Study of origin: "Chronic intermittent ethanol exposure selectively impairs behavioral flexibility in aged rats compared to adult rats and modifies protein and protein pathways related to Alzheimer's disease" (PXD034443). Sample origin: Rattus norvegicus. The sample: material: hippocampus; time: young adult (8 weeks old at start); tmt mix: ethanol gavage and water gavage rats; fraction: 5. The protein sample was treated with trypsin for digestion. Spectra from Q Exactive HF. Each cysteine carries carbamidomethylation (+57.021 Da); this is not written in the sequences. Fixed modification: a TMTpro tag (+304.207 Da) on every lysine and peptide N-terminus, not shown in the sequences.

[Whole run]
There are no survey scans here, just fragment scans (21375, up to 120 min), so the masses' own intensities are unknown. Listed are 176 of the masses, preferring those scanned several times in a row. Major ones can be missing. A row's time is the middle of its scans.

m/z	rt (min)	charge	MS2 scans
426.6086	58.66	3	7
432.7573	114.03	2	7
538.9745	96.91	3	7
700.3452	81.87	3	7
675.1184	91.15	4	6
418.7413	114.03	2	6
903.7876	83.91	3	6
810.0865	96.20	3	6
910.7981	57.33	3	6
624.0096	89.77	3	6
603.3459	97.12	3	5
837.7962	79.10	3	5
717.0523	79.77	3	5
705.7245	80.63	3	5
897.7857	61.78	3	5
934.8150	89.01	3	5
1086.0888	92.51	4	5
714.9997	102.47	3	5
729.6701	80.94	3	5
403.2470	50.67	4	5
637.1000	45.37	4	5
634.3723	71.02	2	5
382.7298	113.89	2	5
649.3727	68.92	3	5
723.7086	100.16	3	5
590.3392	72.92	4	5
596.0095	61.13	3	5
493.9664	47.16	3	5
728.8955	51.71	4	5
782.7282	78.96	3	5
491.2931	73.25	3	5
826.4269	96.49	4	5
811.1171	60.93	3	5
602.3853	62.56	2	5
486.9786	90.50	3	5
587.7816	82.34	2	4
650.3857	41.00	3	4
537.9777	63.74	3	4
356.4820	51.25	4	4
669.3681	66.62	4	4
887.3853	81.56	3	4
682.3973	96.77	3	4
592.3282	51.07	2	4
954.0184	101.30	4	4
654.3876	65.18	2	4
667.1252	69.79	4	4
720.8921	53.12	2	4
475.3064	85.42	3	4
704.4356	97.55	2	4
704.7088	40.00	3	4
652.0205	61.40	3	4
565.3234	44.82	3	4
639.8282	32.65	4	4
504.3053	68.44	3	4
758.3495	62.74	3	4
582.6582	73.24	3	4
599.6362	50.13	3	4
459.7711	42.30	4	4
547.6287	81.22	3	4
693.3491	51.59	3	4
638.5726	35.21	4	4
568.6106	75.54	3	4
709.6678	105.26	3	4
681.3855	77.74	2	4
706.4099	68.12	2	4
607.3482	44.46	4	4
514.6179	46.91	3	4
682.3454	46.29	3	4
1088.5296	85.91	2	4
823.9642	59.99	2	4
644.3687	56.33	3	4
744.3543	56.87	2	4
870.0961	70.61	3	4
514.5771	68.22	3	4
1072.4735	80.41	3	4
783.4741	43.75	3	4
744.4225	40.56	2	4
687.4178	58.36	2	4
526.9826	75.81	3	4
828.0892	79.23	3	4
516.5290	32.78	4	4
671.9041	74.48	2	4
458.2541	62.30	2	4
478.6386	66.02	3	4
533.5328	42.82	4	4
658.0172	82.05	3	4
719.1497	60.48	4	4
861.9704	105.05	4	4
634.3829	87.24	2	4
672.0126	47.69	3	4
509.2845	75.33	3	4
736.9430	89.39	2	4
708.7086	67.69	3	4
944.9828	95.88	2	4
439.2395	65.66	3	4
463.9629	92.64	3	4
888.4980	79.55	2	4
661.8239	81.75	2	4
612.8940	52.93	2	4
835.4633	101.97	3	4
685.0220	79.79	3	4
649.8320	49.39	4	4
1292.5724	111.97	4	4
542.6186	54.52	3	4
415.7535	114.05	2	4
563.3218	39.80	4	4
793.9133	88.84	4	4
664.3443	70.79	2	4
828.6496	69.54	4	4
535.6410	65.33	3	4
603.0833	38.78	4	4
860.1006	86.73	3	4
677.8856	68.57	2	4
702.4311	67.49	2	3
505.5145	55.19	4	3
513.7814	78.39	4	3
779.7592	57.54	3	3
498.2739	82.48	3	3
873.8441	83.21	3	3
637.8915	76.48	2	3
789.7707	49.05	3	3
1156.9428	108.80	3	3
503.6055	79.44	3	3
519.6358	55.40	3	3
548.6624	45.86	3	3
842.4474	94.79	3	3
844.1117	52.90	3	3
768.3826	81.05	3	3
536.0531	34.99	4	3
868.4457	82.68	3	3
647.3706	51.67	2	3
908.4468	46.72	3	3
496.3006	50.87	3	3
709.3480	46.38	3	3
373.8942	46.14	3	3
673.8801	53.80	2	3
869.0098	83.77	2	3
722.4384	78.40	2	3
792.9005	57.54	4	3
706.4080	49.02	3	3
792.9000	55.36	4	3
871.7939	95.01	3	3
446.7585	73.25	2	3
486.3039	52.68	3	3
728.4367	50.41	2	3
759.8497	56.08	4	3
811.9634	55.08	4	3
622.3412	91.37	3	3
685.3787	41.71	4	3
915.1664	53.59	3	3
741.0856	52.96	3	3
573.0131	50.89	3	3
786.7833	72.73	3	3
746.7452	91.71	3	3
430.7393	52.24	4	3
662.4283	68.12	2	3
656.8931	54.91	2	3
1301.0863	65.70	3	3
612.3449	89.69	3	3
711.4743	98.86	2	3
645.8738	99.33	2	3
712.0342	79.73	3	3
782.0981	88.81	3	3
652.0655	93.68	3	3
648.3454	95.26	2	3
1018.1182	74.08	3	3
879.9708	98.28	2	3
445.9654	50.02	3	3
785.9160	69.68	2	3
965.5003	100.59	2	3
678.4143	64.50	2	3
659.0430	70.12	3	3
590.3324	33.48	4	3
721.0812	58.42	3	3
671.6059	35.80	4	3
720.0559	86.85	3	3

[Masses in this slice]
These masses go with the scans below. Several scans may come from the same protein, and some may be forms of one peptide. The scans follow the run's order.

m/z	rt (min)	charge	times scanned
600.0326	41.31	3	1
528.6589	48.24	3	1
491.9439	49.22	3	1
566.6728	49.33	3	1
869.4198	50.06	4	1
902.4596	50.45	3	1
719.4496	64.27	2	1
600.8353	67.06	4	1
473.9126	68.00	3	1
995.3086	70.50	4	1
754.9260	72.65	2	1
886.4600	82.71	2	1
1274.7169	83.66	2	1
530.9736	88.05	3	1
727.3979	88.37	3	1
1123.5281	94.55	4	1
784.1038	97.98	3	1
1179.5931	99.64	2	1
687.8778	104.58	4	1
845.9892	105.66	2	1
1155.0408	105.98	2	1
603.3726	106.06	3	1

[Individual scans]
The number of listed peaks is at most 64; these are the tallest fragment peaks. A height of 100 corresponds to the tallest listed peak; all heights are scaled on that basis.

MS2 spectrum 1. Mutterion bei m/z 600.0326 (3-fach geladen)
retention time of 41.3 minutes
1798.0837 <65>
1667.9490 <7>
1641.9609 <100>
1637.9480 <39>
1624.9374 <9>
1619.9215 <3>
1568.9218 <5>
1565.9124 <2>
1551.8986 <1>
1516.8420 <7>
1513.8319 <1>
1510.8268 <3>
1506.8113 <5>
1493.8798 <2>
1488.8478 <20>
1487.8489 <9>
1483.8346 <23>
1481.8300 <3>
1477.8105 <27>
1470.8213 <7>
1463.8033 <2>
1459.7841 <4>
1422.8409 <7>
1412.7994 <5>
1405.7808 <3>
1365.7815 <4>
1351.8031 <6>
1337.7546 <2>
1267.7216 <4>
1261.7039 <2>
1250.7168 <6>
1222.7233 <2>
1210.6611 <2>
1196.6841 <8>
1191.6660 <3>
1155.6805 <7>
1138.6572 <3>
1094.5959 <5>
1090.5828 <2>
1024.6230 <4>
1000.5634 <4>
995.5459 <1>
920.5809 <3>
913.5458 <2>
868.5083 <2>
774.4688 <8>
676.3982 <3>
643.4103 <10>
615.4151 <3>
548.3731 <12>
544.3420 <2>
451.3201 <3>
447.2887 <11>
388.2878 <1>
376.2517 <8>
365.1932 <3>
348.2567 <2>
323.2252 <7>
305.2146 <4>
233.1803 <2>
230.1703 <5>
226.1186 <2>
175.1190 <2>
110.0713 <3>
Best match: AAPVPQRPEPK 0.99
Source protein: Inactive tyrosine-protein kinase PRAG1 (Prag1, D3ZMK9)
Explained peaks: 305.2146: cleaved tag | 348.2567: a1 | 376.2517: b1 | 447.2887: b2 | 451.3201: y1 | 544.3420: b3 | 548.3731: y2 | 615.4151: a4 | 643.4103: b4 | 676.3982: y9 2+ | 774.4688: y4 | 913.5458: y5-NH3 | 1024.6230: b7 | 1138.6572: y7-NH3 | 1155.6805: y7 | 1222.7233: a9 | 1250.7168: b9 | 1351.8031: y9 | 1422.8409: y10 | 1798.0837: prec

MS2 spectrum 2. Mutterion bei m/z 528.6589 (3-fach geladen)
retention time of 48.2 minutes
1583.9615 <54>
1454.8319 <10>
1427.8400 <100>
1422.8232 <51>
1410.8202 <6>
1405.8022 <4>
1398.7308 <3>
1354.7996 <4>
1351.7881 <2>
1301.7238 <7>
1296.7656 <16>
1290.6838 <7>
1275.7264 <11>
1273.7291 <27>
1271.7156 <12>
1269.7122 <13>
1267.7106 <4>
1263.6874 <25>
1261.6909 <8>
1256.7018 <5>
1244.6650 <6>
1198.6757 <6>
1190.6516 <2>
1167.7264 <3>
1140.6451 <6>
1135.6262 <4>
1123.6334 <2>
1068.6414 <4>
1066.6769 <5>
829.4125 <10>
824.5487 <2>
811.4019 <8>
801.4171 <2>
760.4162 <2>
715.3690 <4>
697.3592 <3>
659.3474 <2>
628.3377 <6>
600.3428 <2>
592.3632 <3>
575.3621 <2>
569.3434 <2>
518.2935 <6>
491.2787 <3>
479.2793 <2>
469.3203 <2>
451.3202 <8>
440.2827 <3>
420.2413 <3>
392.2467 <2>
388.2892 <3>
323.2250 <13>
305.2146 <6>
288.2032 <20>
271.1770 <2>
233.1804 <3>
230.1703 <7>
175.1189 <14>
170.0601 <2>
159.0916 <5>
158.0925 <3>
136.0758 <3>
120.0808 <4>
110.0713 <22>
Best match: SKIETELR 0.90
Source protein: Calcyclin-binding protein (Cacybp, Q6AYK6)
Explained peaks: 158.0925: y1-NH3 | 175.1189: y1 | 271.1770: y2-NH3 | 288.2032: y2 | 305.2146: cleaved tag | 392.2467: b1 | 469.3203: b3 2+ | 518.2935: y4 | 575.3621: b5-H2O 2+ | 760.4162: y6 | 824.5487: b2 | 1066.6769: b4 | 1167.7264: b5 | 1296.7656: b6 | 1583.9615: prec

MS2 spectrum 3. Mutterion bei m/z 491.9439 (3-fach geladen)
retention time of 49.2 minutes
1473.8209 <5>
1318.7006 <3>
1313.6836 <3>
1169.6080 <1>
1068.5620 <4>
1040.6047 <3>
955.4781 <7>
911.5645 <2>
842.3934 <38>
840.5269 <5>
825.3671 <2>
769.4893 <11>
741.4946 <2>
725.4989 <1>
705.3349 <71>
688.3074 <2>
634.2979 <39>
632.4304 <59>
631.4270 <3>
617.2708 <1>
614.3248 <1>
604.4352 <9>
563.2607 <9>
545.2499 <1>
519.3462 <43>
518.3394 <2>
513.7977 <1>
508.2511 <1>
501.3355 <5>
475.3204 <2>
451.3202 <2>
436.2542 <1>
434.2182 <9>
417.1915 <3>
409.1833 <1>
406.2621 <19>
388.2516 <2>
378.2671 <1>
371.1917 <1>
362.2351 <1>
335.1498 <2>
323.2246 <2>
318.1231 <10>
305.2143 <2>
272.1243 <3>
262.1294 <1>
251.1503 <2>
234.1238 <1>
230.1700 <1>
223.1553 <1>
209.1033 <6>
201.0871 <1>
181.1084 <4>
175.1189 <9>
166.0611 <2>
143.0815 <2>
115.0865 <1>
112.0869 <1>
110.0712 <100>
Best match: TLLHAAEVCR 0.99
Source protein: F-box protein 41 (Fbxo41, A0A0G2K9A9)
Explained peaks: 110.0712: immonium H | 112.0869: immonium R-NH3 | 115.0865: int(AA-CO) | 143.0815: int(AA) | 175.1189: y1 | 181.1084: int(HA-CO) | 201.0871: int(AE) | 209.1033: int(HA) | 223.1553: int(LH-CO) | 251.1503: int(LH) | 272.1243: int(AAE) | 305.2143: cleaved tag | 318.1231: y2-NH3 | 335.1498: y2 | 371.1917: int(AAEV) | 378.2671: a1 | 406.2621: b1 | 409.1833: int(HAAE) | 417.1915: y3-NH3 | 434.2182: y3 | 501.3355: b2-H2O | 519.3462: b2 | 545.2499: y4-H2O | 563.2607: y4 | 604.4352: a3 | 617.2708: y5-NH3 | 632.4304: b3 | 634.2979: y5 | 688.3074: y6-NH3 | 705.3349: y6 | 741.4946: a4 | 769.4893: b4 | 825.3671: y7-NH3 | 840.5269: b5 | 842.3934: y7 | 911.5645: b6 | 955.4781: y8 | 1040.6047: b7 | 1068.5620: y9 | 1473.8209: prec

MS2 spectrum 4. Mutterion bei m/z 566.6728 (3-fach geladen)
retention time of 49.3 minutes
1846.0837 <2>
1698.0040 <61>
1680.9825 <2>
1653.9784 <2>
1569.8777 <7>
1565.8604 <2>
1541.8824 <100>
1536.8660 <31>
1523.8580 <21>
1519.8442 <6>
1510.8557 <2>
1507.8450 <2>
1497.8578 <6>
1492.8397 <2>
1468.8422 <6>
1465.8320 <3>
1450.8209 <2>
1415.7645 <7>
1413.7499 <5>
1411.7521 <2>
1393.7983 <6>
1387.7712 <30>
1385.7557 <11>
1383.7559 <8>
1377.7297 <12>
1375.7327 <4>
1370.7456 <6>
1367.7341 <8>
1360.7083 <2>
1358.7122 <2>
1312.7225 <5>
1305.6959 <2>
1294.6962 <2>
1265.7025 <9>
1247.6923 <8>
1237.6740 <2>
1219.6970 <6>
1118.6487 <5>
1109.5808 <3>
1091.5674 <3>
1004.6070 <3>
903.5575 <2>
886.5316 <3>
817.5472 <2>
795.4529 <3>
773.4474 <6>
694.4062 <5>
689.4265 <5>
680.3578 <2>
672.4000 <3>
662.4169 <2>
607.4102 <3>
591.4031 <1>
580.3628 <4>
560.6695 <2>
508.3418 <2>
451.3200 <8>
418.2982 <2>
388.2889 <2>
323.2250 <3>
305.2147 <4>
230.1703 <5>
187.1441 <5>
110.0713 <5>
Best match: LRDTLTNEK 0.90
Source protein: Calcyclin-binding protein (Cacybp, Q6AYK6)
Explained peaks: 305.2147: cleaved tag | 418.2982: b1 | 451.3200: y1 | 560.6695: prec-H2O 3+ | 580.3628: y2 | 672.4000: b3-NH3 | 689.4265: b3 | 694.4062: y3 | 773.4474: b4-NH3 | 795.4529: y4 | 886.5316: b5-NH3 | 903.5575: b5 | 1004.6070: b6 | 1118.6487: b7 | 1219.6970: a8 | 1247.6923: b8 | 1698.0040: prec

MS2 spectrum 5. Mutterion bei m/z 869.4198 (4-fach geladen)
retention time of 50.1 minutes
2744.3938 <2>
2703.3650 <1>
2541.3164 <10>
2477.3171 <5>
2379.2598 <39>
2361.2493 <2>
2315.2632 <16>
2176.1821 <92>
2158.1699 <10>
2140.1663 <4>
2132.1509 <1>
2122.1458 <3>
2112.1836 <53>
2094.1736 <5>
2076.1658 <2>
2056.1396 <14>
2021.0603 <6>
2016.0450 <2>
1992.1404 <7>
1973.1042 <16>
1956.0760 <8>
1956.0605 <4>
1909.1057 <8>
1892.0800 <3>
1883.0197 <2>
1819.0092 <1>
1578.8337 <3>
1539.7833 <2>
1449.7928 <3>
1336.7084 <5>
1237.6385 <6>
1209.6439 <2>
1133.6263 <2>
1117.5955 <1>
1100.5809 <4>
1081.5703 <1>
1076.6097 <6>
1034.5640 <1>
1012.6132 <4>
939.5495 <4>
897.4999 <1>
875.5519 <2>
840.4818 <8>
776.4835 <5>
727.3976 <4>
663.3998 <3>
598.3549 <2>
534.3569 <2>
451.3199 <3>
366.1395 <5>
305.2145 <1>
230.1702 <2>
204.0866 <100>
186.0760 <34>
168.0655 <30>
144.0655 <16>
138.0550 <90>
Best match: TN[+1501.5553]YTLHVIEM[+15.9949]K 0.90
Source protein: Glutamate receptor 1 (Gria1, P19490)
Explained peaks: 138.0550: HexNAc fragment oxonium | 144.0655: HexNAc fragment oxonium | 168.0655: HexNAc-2H2O oxonium | 186.0760: HexNAc-H2O oxonium | 204.0866: HexNAc oxonium | 305.2145: cleaved tag | 366.1395: HexHexNAc oxonium | 451.3199: y1 | 534.3569: y2-CH4SO | 598.3549: y2 | 663.3998: y3-CH4SO | 727.3976: y3 | 776.4835: y4-CH4SO | 840.4818: y4 | 875.5519: y5-CH4SO | 897.4999: b5 | 939.5495: y5 | 1012.6132: y6-CH4SO | 1034.5640: b6 | 1076.6097: y6 | 1133.6263: b7 | 1973.1042: Y0 | 2176.1821: Y1 | 2379.2598: Y2 | 2541.3164: Y3 | 2703.3650: Y4

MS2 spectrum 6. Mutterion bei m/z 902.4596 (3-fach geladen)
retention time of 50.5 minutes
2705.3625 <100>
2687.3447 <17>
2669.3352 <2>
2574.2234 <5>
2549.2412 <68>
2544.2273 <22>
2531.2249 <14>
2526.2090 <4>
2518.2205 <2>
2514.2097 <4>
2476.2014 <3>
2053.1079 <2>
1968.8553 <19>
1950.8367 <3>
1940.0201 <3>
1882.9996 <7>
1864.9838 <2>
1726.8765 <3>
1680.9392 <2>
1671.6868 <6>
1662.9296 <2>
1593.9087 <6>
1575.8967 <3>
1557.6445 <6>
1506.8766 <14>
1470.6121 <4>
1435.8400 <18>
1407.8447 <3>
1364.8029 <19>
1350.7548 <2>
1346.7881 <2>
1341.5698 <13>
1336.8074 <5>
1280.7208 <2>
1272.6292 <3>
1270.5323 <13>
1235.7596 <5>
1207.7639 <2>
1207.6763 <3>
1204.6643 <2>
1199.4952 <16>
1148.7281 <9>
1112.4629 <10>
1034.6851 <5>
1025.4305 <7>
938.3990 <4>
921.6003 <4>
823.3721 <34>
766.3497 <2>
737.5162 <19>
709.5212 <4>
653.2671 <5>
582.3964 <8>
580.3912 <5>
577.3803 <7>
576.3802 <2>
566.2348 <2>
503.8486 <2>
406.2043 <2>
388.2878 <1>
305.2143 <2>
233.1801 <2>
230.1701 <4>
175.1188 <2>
Best match: KPSLNSEAASSSDGLSCGSSR 0.99
Source protein: Inactive tyrosine-protein kinase PRAG1 (Prag1, D3ZMK9)
Explained peaks: 175.1188: y1 | 305.2143: cleaved tag | 406.2043: y4 | 566.2348: y5 | 653.2671: y6 | 709.5212: a1 | 737.5162: b1 | 766.3497: y7 | 823.3721: y8 | 921.6003: b3 | 938.3990: y9 | 1025.4305: y10 | 1034.6851: b4 | 1112.4629: y11 | 1148.7281: b5 | 1199.4952: y12 | 1207.7639: a6 | 1235.7596: b6 | 1270.5323: y13 | 1336.8074: a7 | 1341.5698: y14 | 1346.7881: b7-H2O | 1364.8029: b7 | 1407.8447: a8 | 1435.8400: b8 | 1470.6121: y15 | 1506.8766: b9 | 1557.6445: y16 | 1575.8967: b10-H2O | 1593.9087: b10 | 1662.9296: b11-H2O | 1671.6868: y17 | 1680.9392: b11 | 1864.9838: b13-H2O | 1882.9996: b13 | 1940.0201: b14 | 1950.8367: y20-H2O | 1968.8553: y20 | 2053.1079: b15 | 2514.2097: b20-NH3 | 2705.3625: prec

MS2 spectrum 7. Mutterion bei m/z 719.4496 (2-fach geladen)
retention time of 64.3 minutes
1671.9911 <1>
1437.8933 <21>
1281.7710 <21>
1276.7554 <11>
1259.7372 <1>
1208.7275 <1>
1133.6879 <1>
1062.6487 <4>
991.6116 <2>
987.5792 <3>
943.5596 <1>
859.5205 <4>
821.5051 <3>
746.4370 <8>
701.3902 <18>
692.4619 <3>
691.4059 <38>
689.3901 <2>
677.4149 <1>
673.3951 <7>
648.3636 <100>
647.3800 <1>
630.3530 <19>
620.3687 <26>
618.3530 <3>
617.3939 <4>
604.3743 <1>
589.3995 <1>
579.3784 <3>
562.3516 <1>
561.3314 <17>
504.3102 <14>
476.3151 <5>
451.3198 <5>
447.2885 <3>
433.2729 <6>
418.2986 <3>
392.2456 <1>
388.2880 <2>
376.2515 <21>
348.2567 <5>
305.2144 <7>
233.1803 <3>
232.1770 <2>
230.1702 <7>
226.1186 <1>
Best match: AAGIEIQK 0.99
Source protein: Cell division cycle 5-like protein (Cdc5l, O08837)
Explained peaks: 305.2144: cleaved tag | 348.2567: a1 | 376.2515: b1 | 447.2885: b2 | 451.3198: y1 | 476.3151: a3 | 504.3102: b3 | 562.3516: y2-NH3 | 579.3784: y2 | 589.3995: a4 | 617.3939: b4 | 692.4619: y3 | 746.4370: b5 | 821.5051: y4 | 859.5205: b6 | 987.5792: b7 | 991.6116: y6 | 1062.6487: y7 | 1437.8933: prec

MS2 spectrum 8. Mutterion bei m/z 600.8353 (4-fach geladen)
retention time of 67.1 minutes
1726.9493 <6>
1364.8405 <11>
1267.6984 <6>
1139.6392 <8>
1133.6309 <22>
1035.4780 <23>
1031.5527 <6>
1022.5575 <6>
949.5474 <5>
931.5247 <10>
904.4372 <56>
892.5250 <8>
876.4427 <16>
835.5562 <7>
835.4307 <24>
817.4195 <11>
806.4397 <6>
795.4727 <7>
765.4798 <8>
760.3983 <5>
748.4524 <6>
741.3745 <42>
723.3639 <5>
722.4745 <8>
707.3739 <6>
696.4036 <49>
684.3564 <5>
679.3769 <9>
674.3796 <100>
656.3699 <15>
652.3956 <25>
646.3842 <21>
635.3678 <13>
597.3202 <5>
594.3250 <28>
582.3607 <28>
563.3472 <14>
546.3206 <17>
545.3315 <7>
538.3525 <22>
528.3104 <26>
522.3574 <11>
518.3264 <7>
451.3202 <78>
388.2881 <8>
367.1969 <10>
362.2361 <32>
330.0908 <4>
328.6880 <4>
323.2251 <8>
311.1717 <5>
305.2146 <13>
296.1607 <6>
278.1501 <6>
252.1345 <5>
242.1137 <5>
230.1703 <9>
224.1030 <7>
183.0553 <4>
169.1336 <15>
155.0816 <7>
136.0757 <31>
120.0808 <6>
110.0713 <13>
Best match: GPSQPPTAVQPSGPVNMK 0.99
Source protein: Paralemmin A kinase anchor protein (Pakap, A0A8I6A5A3)
Explained peaks: 155.0816: int(GP) | 224.1030: int(PSG-H2O) | 242.1137: int(PSG) | 278.1501: int(PPT-H2O) | 296.1607: int(PPT) | 305.2146: cleaved tag | 311.1717: int(PVN) | 362.2361: b1 | 367.1969: int(PPTA) | 451.3202: y1 | 518.3264: a3 | 528.3104: b3-H2O | 546.3206: b3 | 582.3607: y2 | 594.3250: int(PPTAVQ) | 646.3842: a4 | 656.3699: b4-H2O | 674.3796: b4 | 679.3769: y3-NH3 | 696.4036: y3 | 795.4727: y4 | 806.4397: y13-H2O 2+ | 892.5250: y5 | 949.5474: y6 | 1022.5575: b8-H2O | 1133.6309: y8 | 1139.6392: b9 | 1267.6984: b10 | 1726.9493: y14

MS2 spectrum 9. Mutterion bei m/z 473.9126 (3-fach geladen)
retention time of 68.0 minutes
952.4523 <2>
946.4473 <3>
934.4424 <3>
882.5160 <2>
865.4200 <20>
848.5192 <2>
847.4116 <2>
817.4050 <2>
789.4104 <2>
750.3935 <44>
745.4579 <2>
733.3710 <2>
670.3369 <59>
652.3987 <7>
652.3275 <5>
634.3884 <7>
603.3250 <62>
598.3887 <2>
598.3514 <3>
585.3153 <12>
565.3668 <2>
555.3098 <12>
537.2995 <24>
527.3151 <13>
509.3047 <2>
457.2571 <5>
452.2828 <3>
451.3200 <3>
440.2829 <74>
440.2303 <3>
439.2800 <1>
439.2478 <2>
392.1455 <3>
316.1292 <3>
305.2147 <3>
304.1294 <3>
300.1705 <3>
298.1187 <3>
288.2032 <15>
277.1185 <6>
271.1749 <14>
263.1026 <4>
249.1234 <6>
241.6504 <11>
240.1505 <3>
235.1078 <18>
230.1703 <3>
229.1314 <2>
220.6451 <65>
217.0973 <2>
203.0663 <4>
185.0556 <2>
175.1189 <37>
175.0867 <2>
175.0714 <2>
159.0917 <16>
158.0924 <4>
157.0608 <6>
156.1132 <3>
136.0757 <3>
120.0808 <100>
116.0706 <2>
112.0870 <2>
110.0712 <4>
Best match: YSDFEWLR 0.99
Source protein: Sorting nexin-3 (Snx3, Q5U211)
Explained peaks: 112.0870: immonium R-NH3 | 120.0808: immonium F | 136.0757: immonium Y | 158.0924: y1-NH3 | 159.0917: immonium W | 175.0714: int(SD-CO) | 175.1189: y1 | 185.0556: int(SD-H2O) | 203.0663: int(SD) | 229.1314: y3-NH3 2+ | 235.1078: int(DF-CO) | 249.1234: int(FE-CO) | 263.1026: int(DF) | 271.1749: y2-NH3 | 277.1185: int(FE) | 288.2032: y2 | 298.1187: int(EW-H2O) | 300.1705: int(WL) | 305.2147: cleaved tag | 316.1292: int(EW) | 392.1455: int(DFE) | 440.2829: a1 | 457.2571: y3-NH3 | 527.3151: a2 | 537.2995: b2-H2O | 555.3098: b2 | 585.3153: y4-H2O | 603.3250: y4 | 652.3275: b3-H2O | 670.3369: b3 | 733.3710: y5-NH3 | 750.3935: y5 | 789.4104: a4 | 817.4050: b4 | 847.4116: y6-H2O | 865.4200: y6 | 934.4424: y7-H2O | 946.4473: b5 | 952.4523: y7

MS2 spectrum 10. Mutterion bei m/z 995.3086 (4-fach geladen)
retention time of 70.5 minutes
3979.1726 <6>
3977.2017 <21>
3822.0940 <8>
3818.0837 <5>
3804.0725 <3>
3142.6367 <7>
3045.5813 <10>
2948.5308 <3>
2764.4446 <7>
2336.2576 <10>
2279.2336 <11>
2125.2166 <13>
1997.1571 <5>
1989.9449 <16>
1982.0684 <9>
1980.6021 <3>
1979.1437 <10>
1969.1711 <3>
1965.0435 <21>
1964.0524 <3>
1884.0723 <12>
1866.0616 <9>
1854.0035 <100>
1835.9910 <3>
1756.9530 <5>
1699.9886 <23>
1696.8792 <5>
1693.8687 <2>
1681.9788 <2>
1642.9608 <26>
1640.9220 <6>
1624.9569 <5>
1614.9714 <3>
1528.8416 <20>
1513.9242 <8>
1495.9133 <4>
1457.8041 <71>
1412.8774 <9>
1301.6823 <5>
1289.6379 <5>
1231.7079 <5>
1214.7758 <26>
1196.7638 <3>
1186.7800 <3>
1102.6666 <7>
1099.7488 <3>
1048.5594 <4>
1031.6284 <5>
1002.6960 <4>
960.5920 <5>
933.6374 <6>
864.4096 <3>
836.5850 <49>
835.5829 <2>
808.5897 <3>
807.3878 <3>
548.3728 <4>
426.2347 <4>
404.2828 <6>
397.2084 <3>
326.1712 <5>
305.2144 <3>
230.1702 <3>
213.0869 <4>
Best match: VKPPPSPTTEGPSLQPDLAPEEAAGAQRPK 0.99
Source protein: Paralemmin A kinase anchor protein (Pakap, A0A8I6A5A3)
Explained peaks: 213.0869: int(PD) | 305.2144: cleaved tag | 326.1712: int(PDL) | 397.2084: int(PDLA) | 404.2828: b1 | 426.2347: int(PSLQ) | 548.3728: y2 | 808.5897: a2 | 836.5850: b2 | 933.6374: b3 | 960.5920: y6 | 1031.6284: y7 | 1102.6666: y8 | 1186.7800: a6 | 1196.7638: b6-H2O | 1214.7758: b6 | 1231.7079: y9 | 1412.8774: b8 | 1457.8041: y11 | 1495.9133: b9-H2O | 1513.9242: b9 | 1528.8416: y12 | 1614.9714: a10 | 1624.9569: b10-H2O | 1642.9608: b10 | 1681.9788: b11-H2O | 1699.9886: b11 | 1756.9530: y14 | 1835.9910: y15-H2O | 1854.0035: y15 | 1866.0616: b13-H2O | 1884.0723: b13 | 1964.0524: y16-H2O | 1965.0435: y16-NH3 | 1969.1711: a14 | 1979.1437: b14-H2O | 1982.0684: y16 | 1997.1571: b14 | 2125.2166: b15 | 2279.2336: y19 | 2336.2576: y20 | 2764.4446: y24 | 2948.5308: y26 | 3045.5813: y27 | 3142.6367: y28

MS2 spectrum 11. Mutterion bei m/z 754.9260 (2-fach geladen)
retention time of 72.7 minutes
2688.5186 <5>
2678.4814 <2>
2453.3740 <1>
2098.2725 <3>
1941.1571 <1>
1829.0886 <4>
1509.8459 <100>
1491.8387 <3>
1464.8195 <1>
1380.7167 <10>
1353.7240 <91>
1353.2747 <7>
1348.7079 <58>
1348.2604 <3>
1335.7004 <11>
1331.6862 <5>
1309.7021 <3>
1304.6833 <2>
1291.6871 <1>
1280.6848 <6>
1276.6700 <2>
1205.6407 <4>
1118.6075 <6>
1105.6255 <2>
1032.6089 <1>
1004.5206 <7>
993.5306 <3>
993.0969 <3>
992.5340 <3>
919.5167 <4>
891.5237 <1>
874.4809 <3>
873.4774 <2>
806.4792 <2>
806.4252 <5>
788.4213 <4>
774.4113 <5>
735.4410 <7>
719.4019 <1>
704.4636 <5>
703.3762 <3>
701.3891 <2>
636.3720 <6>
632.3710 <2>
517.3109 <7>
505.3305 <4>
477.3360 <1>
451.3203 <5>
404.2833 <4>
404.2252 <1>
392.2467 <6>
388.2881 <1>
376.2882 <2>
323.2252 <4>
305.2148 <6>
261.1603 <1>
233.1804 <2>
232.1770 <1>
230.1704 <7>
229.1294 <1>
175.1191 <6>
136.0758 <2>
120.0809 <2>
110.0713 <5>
Best match: SIMVAGELGTAR 0.90
Source protein: Host cell factor 1 (Hcfc1, D3ZN95)
Explained peaks: 175.1191: y1 | 229.1294: y2-NH3 | 305.2148: cleaved tag | 392.2467: b1 | 404.2252: y4 | 477.3360: a2 | 505.3305: b2 | 517.3109: y5 | 636.3720: b3 | 703.3762: y7 | 735.4410: b4 | 774.4113: y8 | 806.4792: b5 | 873.4774: y9 | 992.5340: b7 | 1004.5206: y10 | 1105.6255: b8

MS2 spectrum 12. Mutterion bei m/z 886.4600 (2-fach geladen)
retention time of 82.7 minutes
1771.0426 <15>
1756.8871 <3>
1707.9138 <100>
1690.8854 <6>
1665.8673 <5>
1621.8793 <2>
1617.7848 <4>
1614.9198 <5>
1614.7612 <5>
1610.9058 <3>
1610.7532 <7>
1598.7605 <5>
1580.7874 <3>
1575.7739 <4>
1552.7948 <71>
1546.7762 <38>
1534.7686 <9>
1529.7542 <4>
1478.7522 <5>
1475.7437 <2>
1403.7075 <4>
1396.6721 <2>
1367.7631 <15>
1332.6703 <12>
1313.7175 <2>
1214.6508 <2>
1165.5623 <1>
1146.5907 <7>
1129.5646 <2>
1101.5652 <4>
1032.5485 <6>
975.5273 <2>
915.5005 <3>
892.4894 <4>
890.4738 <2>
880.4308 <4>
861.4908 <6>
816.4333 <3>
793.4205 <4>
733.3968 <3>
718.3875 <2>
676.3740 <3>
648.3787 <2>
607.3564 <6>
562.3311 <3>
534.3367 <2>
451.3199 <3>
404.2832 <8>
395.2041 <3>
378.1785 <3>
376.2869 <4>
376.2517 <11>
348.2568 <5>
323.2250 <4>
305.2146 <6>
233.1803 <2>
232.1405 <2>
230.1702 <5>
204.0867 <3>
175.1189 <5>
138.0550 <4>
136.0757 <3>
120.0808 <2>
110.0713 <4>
Best match: AWNGM[+15.9949]VGELVYGR 0.99
Source protein: Glutamate receptor 1 (Gria1, P19490)
Explained peaks: 136.0757: immonium Y | 175.1189: y1 | 232.1405: y2 | 305.2146: cleaved tag | 348.2568: a1 | 376.2517: b1 | 378.1785: y3-NH3 | 395.2041: y3 | 534.3367: a2 | 562.3311: b2 | 607.3564: y5 | 648.3787: a3 | 676.3740: b3 | 718.3875: y6-H2O | 733.3968: b4 | 793.4205: y7 | 816.4333: b5-CH4SO | 880.4308: b5 | 892.4894: y8 | 915.5005: b6-CH4SO | 975.5273: y9-CH4SO | 1032.5485: y10-CH4SO | 1101.5652: b8-CH4SO | 1146.5907: y11-CH4SO | 1165.5623: b8 | 1214.6508: b9-CH4SO | 1313.7175: b10-CH4SO | 1332.6703: y12-CH4SO | 1396.6721: y12 | 1580.7874: b12-NH3

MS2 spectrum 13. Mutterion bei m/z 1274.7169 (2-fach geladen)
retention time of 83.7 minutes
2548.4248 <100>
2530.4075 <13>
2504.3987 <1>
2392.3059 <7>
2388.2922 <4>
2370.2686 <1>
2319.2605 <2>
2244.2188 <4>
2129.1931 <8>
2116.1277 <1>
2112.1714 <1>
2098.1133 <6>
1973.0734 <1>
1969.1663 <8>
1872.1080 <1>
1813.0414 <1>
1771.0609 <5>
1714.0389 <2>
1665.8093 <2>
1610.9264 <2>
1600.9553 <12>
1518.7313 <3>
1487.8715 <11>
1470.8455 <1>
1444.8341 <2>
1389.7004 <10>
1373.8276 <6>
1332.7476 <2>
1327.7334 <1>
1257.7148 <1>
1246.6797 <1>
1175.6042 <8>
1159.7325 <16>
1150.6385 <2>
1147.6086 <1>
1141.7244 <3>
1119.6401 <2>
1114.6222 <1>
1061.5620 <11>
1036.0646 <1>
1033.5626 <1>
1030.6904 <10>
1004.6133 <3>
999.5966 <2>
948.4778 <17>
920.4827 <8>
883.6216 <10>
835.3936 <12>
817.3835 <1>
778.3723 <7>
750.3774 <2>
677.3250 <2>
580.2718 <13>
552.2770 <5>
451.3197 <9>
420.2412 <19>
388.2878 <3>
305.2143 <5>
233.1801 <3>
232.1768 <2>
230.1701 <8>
Best match: DCPTGILNVDEFKK 0.99
Source protein: Neuron-specific calcium-binding protein hippocalcin (Hpca, P84076)
Explained peaks: 305.2143: cleaved tag | 420.2412: b1 | 451.3197: y1 | 552.2770: a2 | 580.2718: b2 | 677.3250: b3 | 750.3774: a4 | 778.3723: b4 | 817.3835: b5-H2O | 835.3936: b5 | 883.6216: y2 | 920.4827: a6 | 948.4778: b6 | 1030.6904: y3 | 1033.5626: a7 | 1061.5620: b7 | 1141.7244: y4-H2O | 1147.6086: a8 | 1159.7325: y4 | 1175.6042: b8 | 1373.8276: y6 | 1389.7004: b10 | 1470.8455: y7-NH3 | 1487.8715: y7 | 1518.7313: b11 | 1600.9553: y8 | 1665.8093: b12 | 1714.0389: y9 | 1771.0609: y10 | 1872.1080: y11 | 1969.1663: y12 | 2098.1133: b13 | 2112.1714: y13-NH3 | 2129.1931: y13 | 2548.4248: prec

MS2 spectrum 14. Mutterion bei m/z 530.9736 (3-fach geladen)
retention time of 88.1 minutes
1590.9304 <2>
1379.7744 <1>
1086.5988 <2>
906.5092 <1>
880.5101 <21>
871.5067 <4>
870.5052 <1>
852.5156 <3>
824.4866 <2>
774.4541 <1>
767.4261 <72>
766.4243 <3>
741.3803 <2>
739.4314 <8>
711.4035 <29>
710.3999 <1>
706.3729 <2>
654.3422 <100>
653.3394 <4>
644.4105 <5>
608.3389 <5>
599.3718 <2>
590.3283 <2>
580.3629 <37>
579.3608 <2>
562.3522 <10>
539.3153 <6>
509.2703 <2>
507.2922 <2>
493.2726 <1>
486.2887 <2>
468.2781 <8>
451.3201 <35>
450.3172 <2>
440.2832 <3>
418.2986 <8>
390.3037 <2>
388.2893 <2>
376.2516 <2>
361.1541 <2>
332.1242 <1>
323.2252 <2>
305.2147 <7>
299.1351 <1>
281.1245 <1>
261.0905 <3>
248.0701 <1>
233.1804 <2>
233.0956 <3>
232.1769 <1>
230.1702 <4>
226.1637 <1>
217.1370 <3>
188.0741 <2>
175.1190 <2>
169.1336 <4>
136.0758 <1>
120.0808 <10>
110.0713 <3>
Best match: YADLLMEK 0.99
Source protein: Cell division cycle 5-like protein (Cdc5l, O08837)
Explained peaks: 136.0758: immonium Y | 226.1637: y1 2+ | 233.0956: int(ME-CO) | 261.0905: int(ME) | 305.2147: cleaved tag | 440.2832: a1 | 451.3201: y1 | 468.2781: b1 | 539.3153: b2 | 562.3522: y2-H2O | 580.3629: y2 | 654.3422: b3 | 711.4035: y3 | 739.4314: a4 | 767.4261: b4 | 824.4866: y4 | 852.5156: a5 | 880.5101: b5

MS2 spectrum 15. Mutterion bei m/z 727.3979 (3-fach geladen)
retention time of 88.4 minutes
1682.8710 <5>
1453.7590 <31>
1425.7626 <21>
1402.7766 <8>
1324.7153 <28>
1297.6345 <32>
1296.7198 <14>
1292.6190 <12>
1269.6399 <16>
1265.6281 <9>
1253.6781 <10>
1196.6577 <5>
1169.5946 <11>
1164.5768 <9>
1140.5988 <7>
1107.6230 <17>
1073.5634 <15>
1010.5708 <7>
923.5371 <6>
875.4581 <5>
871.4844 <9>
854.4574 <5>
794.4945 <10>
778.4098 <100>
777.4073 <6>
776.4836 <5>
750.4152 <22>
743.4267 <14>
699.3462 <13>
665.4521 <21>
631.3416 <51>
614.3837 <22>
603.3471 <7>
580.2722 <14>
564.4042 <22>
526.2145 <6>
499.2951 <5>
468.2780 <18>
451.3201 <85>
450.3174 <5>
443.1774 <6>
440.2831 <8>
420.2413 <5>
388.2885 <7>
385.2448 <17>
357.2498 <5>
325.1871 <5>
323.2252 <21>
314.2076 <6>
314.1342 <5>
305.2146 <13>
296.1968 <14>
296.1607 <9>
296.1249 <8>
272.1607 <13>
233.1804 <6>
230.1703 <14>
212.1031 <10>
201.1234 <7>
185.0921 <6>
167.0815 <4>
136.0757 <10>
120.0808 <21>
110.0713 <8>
Best match: YYFPPTPSEETLK 0.99
Source protein: MAP7 domain-containing protein 2 (Map7d2, D4A4L4)
Explained peaks: 120.0808: immonium F | 136.0757: immonium Y | 167.0815: int(PS-H2O) | 185.0921: int(PS) | 296.1249: int(PSE-H2O) | 296.1607: int(PPT) | 305.2146: cleaved tag | 314.1342: int(PSE) | 440.2831: a1 | 443.1774: int(PSEE) | 451.3201: y1 | 468.2780: b1 | 564.4042: y2 | 603.3471: a2 | 631.3416: b2 | 665.4521: y3 | 750.4152: a3 | 776.4836: y4-H2O | 778.4098: b3 | 794.4945: y4 | 875.4581: b4 | 923.5371: y5 | 1010.5708: y6 | 1073.5634: b6 | 1107.6230: y7 | 1402.7766: y10

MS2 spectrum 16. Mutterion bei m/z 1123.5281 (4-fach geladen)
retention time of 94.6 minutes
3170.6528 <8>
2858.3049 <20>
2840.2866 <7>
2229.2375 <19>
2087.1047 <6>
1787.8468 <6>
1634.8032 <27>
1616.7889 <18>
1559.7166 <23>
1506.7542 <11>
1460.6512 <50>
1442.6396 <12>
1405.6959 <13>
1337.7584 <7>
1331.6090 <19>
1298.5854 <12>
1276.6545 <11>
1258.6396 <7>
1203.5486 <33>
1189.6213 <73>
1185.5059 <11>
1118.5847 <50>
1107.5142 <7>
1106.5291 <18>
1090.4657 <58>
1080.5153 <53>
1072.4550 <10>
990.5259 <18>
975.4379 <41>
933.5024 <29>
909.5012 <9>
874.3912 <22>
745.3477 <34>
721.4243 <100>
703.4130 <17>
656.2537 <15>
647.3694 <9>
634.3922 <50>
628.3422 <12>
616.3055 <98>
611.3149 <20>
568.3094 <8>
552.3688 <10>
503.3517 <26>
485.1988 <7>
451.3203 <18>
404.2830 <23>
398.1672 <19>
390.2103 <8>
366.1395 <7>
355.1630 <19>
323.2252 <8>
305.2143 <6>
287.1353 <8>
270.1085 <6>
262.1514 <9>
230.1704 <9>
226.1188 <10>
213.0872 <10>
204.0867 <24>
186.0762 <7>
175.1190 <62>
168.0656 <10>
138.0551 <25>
Best match: VVMSPDGQASETQPQEGEDSLGSANLVEQLDTEEPEQSR 0.99
Source protein: Small ribosomal subunit protein mS27 (Mrps27, D4A3E8)
Explained peaks: 175.1190: y1 | 213.0872: int(PD) | 226.1188: int(QP) | 262.1514: y2 | 270.1085: int(PDG) | 287.1353: int(QAS) | 305.2143: cleaved tag | 355.1630: int(PQE) | 390.2103: y3 | 398.1672: int(PDGQ) | 404.2830: b1 | 503.3517: b2 | 616.3055: y5 | 634.3922: b3 | 656.2537: int(PQEGED) | 703.4130: b4-H2O | 721.4243: b4 | 745.3477: y6 | 874.3912: y7 | 933.5024: b6 | 975.4379: y8 | 990.5259: b7 | 1072.4550: y9-H2O | 1090.4657: y9 | 1118.5847: b8 | 1189.6213: b9 | 1203.5486: y10 | 1258.6396: b10-H2O | 1276.6545: b10 | 1331.6090: y11 | 1405.6959: b11 | 1442.6396: y12-H2O | 1460.6512: y12 | 1506.7542: b12 | 1559.7166: y13 | 1616.7889: b13-H2O | 1634.8032: b13 | 2840.2866: y26-NH3

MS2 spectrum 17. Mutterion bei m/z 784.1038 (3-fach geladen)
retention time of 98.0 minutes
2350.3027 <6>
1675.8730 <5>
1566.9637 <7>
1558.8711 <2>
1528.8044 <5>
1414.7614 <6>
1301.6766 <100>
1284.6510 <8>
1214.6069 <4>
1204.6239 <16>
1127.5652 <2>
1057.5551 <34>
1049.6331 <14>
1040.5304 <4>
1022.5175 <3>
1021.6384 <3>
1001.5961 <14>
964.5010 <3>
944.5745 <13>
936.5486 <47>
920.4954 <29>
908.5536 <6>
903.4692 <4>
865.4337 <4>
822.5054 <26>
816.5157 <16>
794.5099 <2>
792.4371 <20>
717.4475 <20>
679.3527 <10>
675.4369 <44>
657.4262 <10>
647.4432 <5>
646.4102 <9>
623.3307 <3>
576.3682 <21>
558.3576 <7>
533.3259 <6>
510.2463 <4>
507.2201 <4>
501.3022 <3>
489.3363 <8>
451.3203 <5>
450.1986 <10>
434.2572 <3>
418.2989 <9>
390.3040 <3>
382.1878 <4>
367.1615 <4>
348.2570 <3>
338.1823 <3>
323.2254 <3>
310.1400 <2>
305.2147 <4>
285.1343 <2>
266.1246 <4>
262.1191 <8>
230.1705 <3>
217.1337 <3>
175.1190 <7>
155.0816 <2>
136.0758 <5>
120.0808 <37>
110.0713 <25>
Best match: LASVFNIPFHQINQVYR 0.99
Source protein: Upstream-binding protein 1 (Ubp1, A0A8I6GFC7)
Explained peaks: 110.0713: immonium H | 120.0808: immonium F | 136.0758: immonium Y | 175.1190: y1 | 262.1191: int(FN) | 266.1246: int(HQ) | 285.1343: int(FH) | 305.2147: cleaved tag | 338.1823: y2 | 382.1878: int(PFH) | 390.3040: a1 | 418.2989: b1 | 489.3363: b2 | 510.2463: int(PFHQ) | 558.3576: b3-H2O | 576.3682: b3 | 623.3307: int(PFHQI) | 647.4432: a4 | 657.4262: b4-H2O | 675.4369: b4 | 679.3527: y5 | 792.4371: y6 | 794.5099: a5 | 822.5054: b5 | 903.4692: y7-NH3 | 908.5536: a6 | 920.4954: y7 | 936.5486: b6 | 1021.6384: a7 | 1040.5304: y8-NH3 | 1049.6331: b7 | 1057.5551: y8 | 1204.6239: y9 | 1284.6510: y10-NH3 | 1301.6766: y10 | 1414.7614: y11 | 1528.8044: y12 | 1558.8711: b11 | 1675.8730: y13 | 2350.3027: prec

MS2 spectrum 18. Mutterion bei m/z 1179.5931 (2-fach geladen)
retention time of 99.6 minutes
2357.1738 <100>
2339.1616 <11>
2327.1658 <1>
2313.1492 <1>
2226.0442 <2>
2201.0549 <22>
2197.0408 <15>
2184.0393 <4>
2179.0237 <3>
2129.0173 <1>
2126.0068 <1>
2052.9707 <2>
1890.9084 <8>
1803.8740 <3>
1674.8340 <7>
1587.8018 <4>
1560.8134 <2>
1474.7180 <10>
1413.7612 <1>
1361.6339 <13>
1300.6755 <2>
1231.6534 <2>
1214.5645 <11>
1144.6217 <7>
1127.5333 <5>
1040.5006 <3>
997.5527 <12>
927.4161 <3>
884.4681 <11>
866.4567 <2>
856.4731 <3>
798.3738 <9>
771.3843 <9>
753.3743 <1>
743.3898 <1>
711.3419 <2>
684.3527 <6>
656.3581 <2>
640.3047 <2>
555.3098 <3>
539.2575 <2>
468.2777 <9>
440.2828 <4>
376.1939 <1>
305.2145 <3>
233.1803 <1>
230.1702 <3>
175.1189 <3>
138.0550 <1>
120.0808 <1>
Best match: YSESLLFSSLESATYSNR 0.99
Source protein: Mitochondrial import receptor subunit TOM34 (Tomm34, Q3KRD5)
Explained peaks: 120.0808: immonium F | 175.1189: y1 | 305.2145: cleaved tag | 376.1939: y3 | 440.2828: a1 | 468.2777: b1 | 539.2575: y4 | 555.3098: b2 | 640.3047: y5 | 656.3581: a3 | 684.3527: b3 | 711.3419: y6 | 743.3898: a4 | 753.3743: b4-H2O | 771.3843: b4 | 798.3738: y7 | 856.4731: a5 | 866.4567: b5-H2O | 884.4681: b5 | 927.4161: y8 | 997.5527: b6 | 1040.5006: y9 | 1127.5333: y10 | 1144.6217: b7 | 1214.5645: y11 | 1231.6534: b8 | 1300.6755: b9-H2O | 1361.6339: y12 | 1413.7612: b10-H2O | 1474.7180: y13 | 1560.8134: b11 | 1587.8018: y14 | 1674.8340: y15 | 1803.8740: y16 | 1890.9084: y17

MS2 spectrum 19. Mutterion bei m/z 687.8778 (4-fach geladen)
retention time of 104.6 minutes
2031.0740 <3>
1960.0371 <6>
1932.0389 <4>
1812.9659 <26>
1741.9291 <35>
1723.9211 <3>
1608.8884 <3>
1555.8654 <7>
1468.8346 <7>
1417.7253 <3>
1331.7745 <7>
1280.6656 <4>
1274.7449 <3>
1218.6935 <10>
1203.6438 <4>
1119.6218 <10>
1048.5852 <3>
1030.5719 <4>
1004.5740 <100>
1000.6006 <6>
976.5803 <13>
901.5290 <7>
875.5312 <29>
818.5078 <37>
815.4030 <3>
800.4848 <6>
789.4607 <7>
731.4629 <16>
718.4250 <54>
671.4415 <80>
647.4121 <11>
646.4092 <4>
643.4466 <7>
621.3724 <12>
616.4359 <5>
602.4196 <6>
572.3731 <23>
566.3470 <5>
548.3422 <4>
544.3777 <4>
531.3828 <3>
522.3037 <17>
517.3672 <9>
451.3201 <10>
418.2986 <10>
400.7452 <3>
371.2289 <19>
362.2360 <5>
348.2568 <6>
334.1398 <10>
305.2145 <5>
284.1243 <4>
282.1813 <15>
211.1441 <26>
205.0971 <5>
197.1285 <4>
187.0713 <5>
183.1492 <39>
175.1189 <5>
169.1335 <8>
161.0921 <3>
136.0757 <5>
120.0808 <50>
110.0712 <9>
Best match: IVVDTSEAVIHSADAFAPVAYLR 0.95
Source protein: Diphthine--ammonia ligase (Dph6, Q5M9F5)
Explained peaks: 110.0712: immonium H | 120.0808: immonium F | 136.0757: immonium Y | 175.1189: y1 | 305.2145: cleaved tag | 334.1398: int(DAF) | 418.2986: b1 | 517.3672: b2 | 522.3037: y4 | 616.4359: b3 | 621.3724: y5 | 718.4250: y6 | 731.4629: b4 | 789.4607: y7 | 901.5290: b6-H2O | 1030.5719: b7-H2O | 1048.5852: b7 | 1119.6218: b8 | 1218.6935: b9 | 1280.6656: y12 | 1331.7745: b10 | 1417.7253: y13 | 1468.8346: b11 | 1555.8654: b12 | 1608.8884: b13-H2O | 1723.9211: b14-H2O | 1741.9291: b14 | 1812.9659: b15 | 1932.0389: a16 | 1960.0371: b16 | 2031.0740: b17

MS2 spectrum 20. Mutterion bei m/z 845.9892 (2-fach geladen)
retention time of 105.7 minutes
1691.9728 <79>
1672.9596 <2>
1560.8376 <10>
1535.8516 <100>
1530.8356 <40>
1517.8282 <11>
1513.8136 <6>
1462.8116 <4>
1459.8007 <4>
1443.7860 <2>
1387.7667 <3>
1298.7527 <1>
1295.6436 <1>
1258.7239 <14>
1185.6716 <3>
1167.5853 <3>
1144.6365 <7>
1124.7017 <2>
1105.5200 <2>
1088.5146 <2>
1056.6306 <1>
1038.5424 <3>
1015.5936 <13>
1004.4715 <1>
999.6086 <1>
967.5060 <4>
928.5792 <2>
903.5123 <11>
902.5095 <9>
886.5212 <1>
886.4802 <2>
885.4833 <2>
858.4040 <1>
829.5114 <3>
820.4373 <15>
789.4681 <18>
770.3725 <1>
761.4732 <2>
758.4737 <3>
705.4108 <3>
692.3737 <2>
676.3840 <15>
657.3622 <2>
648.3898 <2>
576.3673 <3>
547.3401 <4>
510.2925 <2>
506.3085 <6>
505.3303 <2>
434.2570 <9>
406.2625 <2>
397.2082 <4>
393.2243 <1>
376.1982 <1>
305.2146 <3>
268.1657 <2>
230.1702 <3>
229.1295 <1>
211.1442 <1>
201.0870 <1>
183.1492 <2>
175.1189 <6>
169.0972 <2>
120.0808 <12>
Best match: EIEIPLGELFAR 0.99
Source protein: F-box protein 41 (Fbxo41, A0A0G2K9A9)
Explained peaks: 120.0808: immonium F | 175.1189: y1 | 229.1295: y2-NH3 | 268.1657: int(PLG) | 305.2146: cleaved tag | 376.1982: y3-NH3 | 393.2243: y3 | 397.2082: int(PLGE) | 406.2625: a1 | 434.2570: b1 | 506.3085: y4 | 510.2925: int(PLGEL) | 547.3401: b2 | 648.3898: a3 | 657.3622: int(PLGELF) | 676.3840: b3 | 692.3737: y6 | 761.4732: a4 | 789.4681: b4 | 885.4833: y8-NH3 | 886.4802: y8-NH3 iso1 | 886.5212: b5 | 902.5095: y8 | 999.6086: b6 | 1015.5936: y9 | 1056.6306: b7 | 1144.6365: y10 | 1185.6716: b8 | 1298.7527: b9

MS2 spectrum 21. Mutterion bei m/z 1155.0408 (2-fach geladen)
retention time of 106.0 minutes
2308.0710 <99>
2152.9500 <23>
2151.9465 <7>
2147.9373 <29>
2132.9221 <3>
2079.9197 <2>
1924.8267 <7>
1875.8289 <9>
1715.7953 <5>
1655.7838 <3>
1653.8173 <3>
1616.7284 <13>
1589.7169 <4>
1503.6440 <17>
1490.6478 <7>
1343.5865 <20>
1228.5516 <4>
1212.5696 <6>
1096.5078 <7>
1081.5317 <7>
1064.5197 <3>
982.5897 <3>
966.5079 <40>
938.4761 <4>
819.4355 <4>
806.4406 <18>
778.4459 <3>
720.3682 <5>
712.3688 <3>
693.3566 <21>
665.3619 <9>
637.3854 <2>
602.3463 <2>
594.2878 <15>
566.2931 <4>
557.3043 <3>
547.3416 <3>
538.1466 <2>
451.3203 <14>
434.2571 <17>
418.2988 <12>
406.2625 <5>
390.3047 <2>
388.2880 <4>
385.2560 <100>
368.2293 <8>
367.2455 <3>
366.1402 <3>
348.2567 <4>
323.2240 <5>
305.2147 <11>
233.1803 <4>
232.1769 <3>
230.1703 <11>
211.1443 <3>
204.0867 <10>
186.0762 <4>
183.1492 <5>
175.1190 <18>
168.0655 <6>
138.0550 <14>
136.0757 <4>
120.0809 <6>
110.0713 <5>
Best match: ECVICMMDFVYGDPIR 0.99
Source protein: RING finger protein 11 (Rnf11, A6JYZ1)
Explained peaks: 120.0809: immonium F | 136.0757: immonium Y | 175.1190: y1 | 183.1492: int(PI-CO) | 211.1443: int(PI) | 305.2147: cleaved tag | 367.2455: y3-H2O | 368.2293: y3-NH3 | 385.2560: y3 | 406.2625: a1 | 434.2571: b1 | 538.1466: int(CMMD) | 557.3043: y5 | 566.2931: a2 | 594.2878: b2 | 665.3619: a3 | 693.3566: b3 | 720.3682: y6 | 778.4459: a4 | 806.4406: b4 | 819.4355: y7 | 966.5079: y8 | 1081.5317: y9 | 1212.5696: y10 | 1228.5516: b7 | 1343.5865: b8 | 1490.6478: b9 | 1503.6440: y12 | 1589.7169: b10 | 1616.7284: y13 | 1715.7953: y14 | 1875.8289: y15 | 1924.8267: b13

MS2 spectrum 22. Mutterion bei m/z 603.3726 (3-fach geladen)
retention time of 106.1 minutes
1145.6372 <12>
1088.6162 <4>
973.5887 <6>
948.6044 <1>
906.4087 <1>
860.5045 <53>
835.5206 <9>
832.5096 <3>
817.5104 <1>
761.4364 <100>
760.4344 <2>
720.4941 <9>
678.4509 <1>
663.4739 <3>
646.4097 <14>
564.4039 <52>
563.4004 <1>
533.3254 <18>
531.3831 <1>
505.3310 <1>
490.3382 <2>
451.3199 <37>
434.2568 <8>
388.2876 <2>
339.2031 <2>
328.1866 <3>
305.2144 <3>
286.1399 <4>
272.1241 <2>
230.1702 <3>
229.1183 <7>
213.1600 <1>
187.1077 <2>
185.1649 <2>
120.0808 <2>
Best match: EVLDVLDGVLK 0.99
Source protein: Small ribosomal subunit protein mS27 (Mrps27, D4A3E8)
Explained peaks: 185.1649: int(VL-CO) | 213.1600: int(VL) | 229.1183: int(LD) | 272.1241: int(DGV) | 286.1399: int(LDG) | 305.2144: cleaved tag | 328.1866: int(VLD) | 434.2568: b1 | 451.3199: y1 | 505.3310: a2 | 533.3254: b2 | 564.4039: y2 | 646.4097: b3 | 663.4739: y3 | 720.4941: y4 | 761.4364: b4 | 817.5104: y5-H2O | 832.5096: a5 | 835.5206: y5 | 860.5045: b5 | 948.6044: y6 | 973.5887: b6 | 1088.6162: b7 | 1145.6372: b8

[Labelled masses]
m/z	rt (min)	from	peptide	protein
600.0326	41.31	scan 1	AAPVPQRPEPK	Prag1
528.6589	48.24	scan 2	SKIETELR	Cacybp
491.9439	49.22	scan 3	TLLHAAEVCR	Fbxo41
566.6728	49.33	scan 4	LRDTLTNEK	Cacybp
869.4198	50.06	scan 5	TN[+1501.5553]YTLHVIEM[+15.9949]K	Gria1
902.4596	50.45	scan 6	KPSLNSEAASSSDGLSCGSSR	Prag1
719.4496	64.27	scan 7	AAGIEIQK	Cdc5l
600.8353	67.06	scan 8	GPSQPPTAVQPSGPVNMK	Pakap
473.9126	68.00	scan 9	YSDFEWLR	Snx3
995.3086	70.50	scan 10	VKPPPSPTTEGPSLQPDLAPEEAAGAQRPK	Pakap
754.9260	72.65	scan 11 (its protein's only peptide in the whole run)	SIMVAGELGTAR	Hcfc1 (rests on one peptide)
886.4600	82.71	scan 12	AWNGM[+15.9949]VGELVYGR	Gria1
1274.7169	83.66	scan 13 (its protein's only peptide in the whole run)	DCPTGILNVDEFKK	Hpca (rests on one peptide)
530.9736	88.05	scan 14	YADLLMEK	Cdc5l
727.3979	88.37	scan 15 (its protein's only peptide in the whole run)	YYFPPTPSEETLK	Map7d2 (rests on one peptide)
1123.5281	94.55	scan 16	VVMSPDGQASETQPQEGEDSLGSANLVEQLDTEEPEQSR	Mrps27
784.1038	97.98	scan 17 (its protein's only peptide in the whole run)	LASVFNIPFHQINQVYR	Ubp1 (rests on one peptide)
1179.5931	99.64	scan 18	YSESLLFSSLESATYSNR	Tomm34
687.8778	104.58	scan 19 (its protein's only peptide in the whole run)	IVVDTSEAVIHSADAFAPVAYLR	Dph6 (rests on one peptide)
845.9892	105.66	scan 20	EIEIPLGELFAR	Fbxo41
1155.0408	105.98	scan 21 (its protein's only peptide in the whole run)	ECVICMMDFVYGDPIR	Rnf11 (rests on one peptide)
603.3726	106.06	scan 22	EVLDVLDGVLK	Mrps27

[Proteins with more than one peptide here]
- Scans 1 and 6: 2 peptides of Inactive tyrosine-protein kinase PRAG1 (Prag1, D3ZMK9). These scans cover residues 308-328 and 400-410 of its 1368 residues.
- Scans 2 and 4: 2 peptides of Calcyclin-binding protein (Cacybp, Q6AYK6). These scans cover residues 27-43 of its 229 residues.
- Scans 3 and 20: 2 peptides of F-box protein 41 (Fbxo41, A0A0G2K9A9). These scans cover residues 147-158 and 566-575 of its 952 residues.
- Scans 5 and 12: 2 peptides of Glutamate receptor 1 (Gria1, P19490). These scans cover residues 362-372 and 473-485 of its 907 residues.
- Scans 7 and 14: 2 peptides of Cell division cycle 5-like protein (Cdc5l, O08837). These scans cover residues 193-200 and 788-795 of its 802 residues.
- Scans 8 and 10: 2 peptides of Paralemmin A kinase anchor protein (Pakap, A0A8I6A5A3). These scans cover residues 1094-1111 and 1213-1242 of its 1299 residues.
- Scans 16 and 22: 2 peptides of Small ribosomal subunit protein mS27 (Mrps27, D4A3E8). These scans cover residues 278-327 of its 415 residues.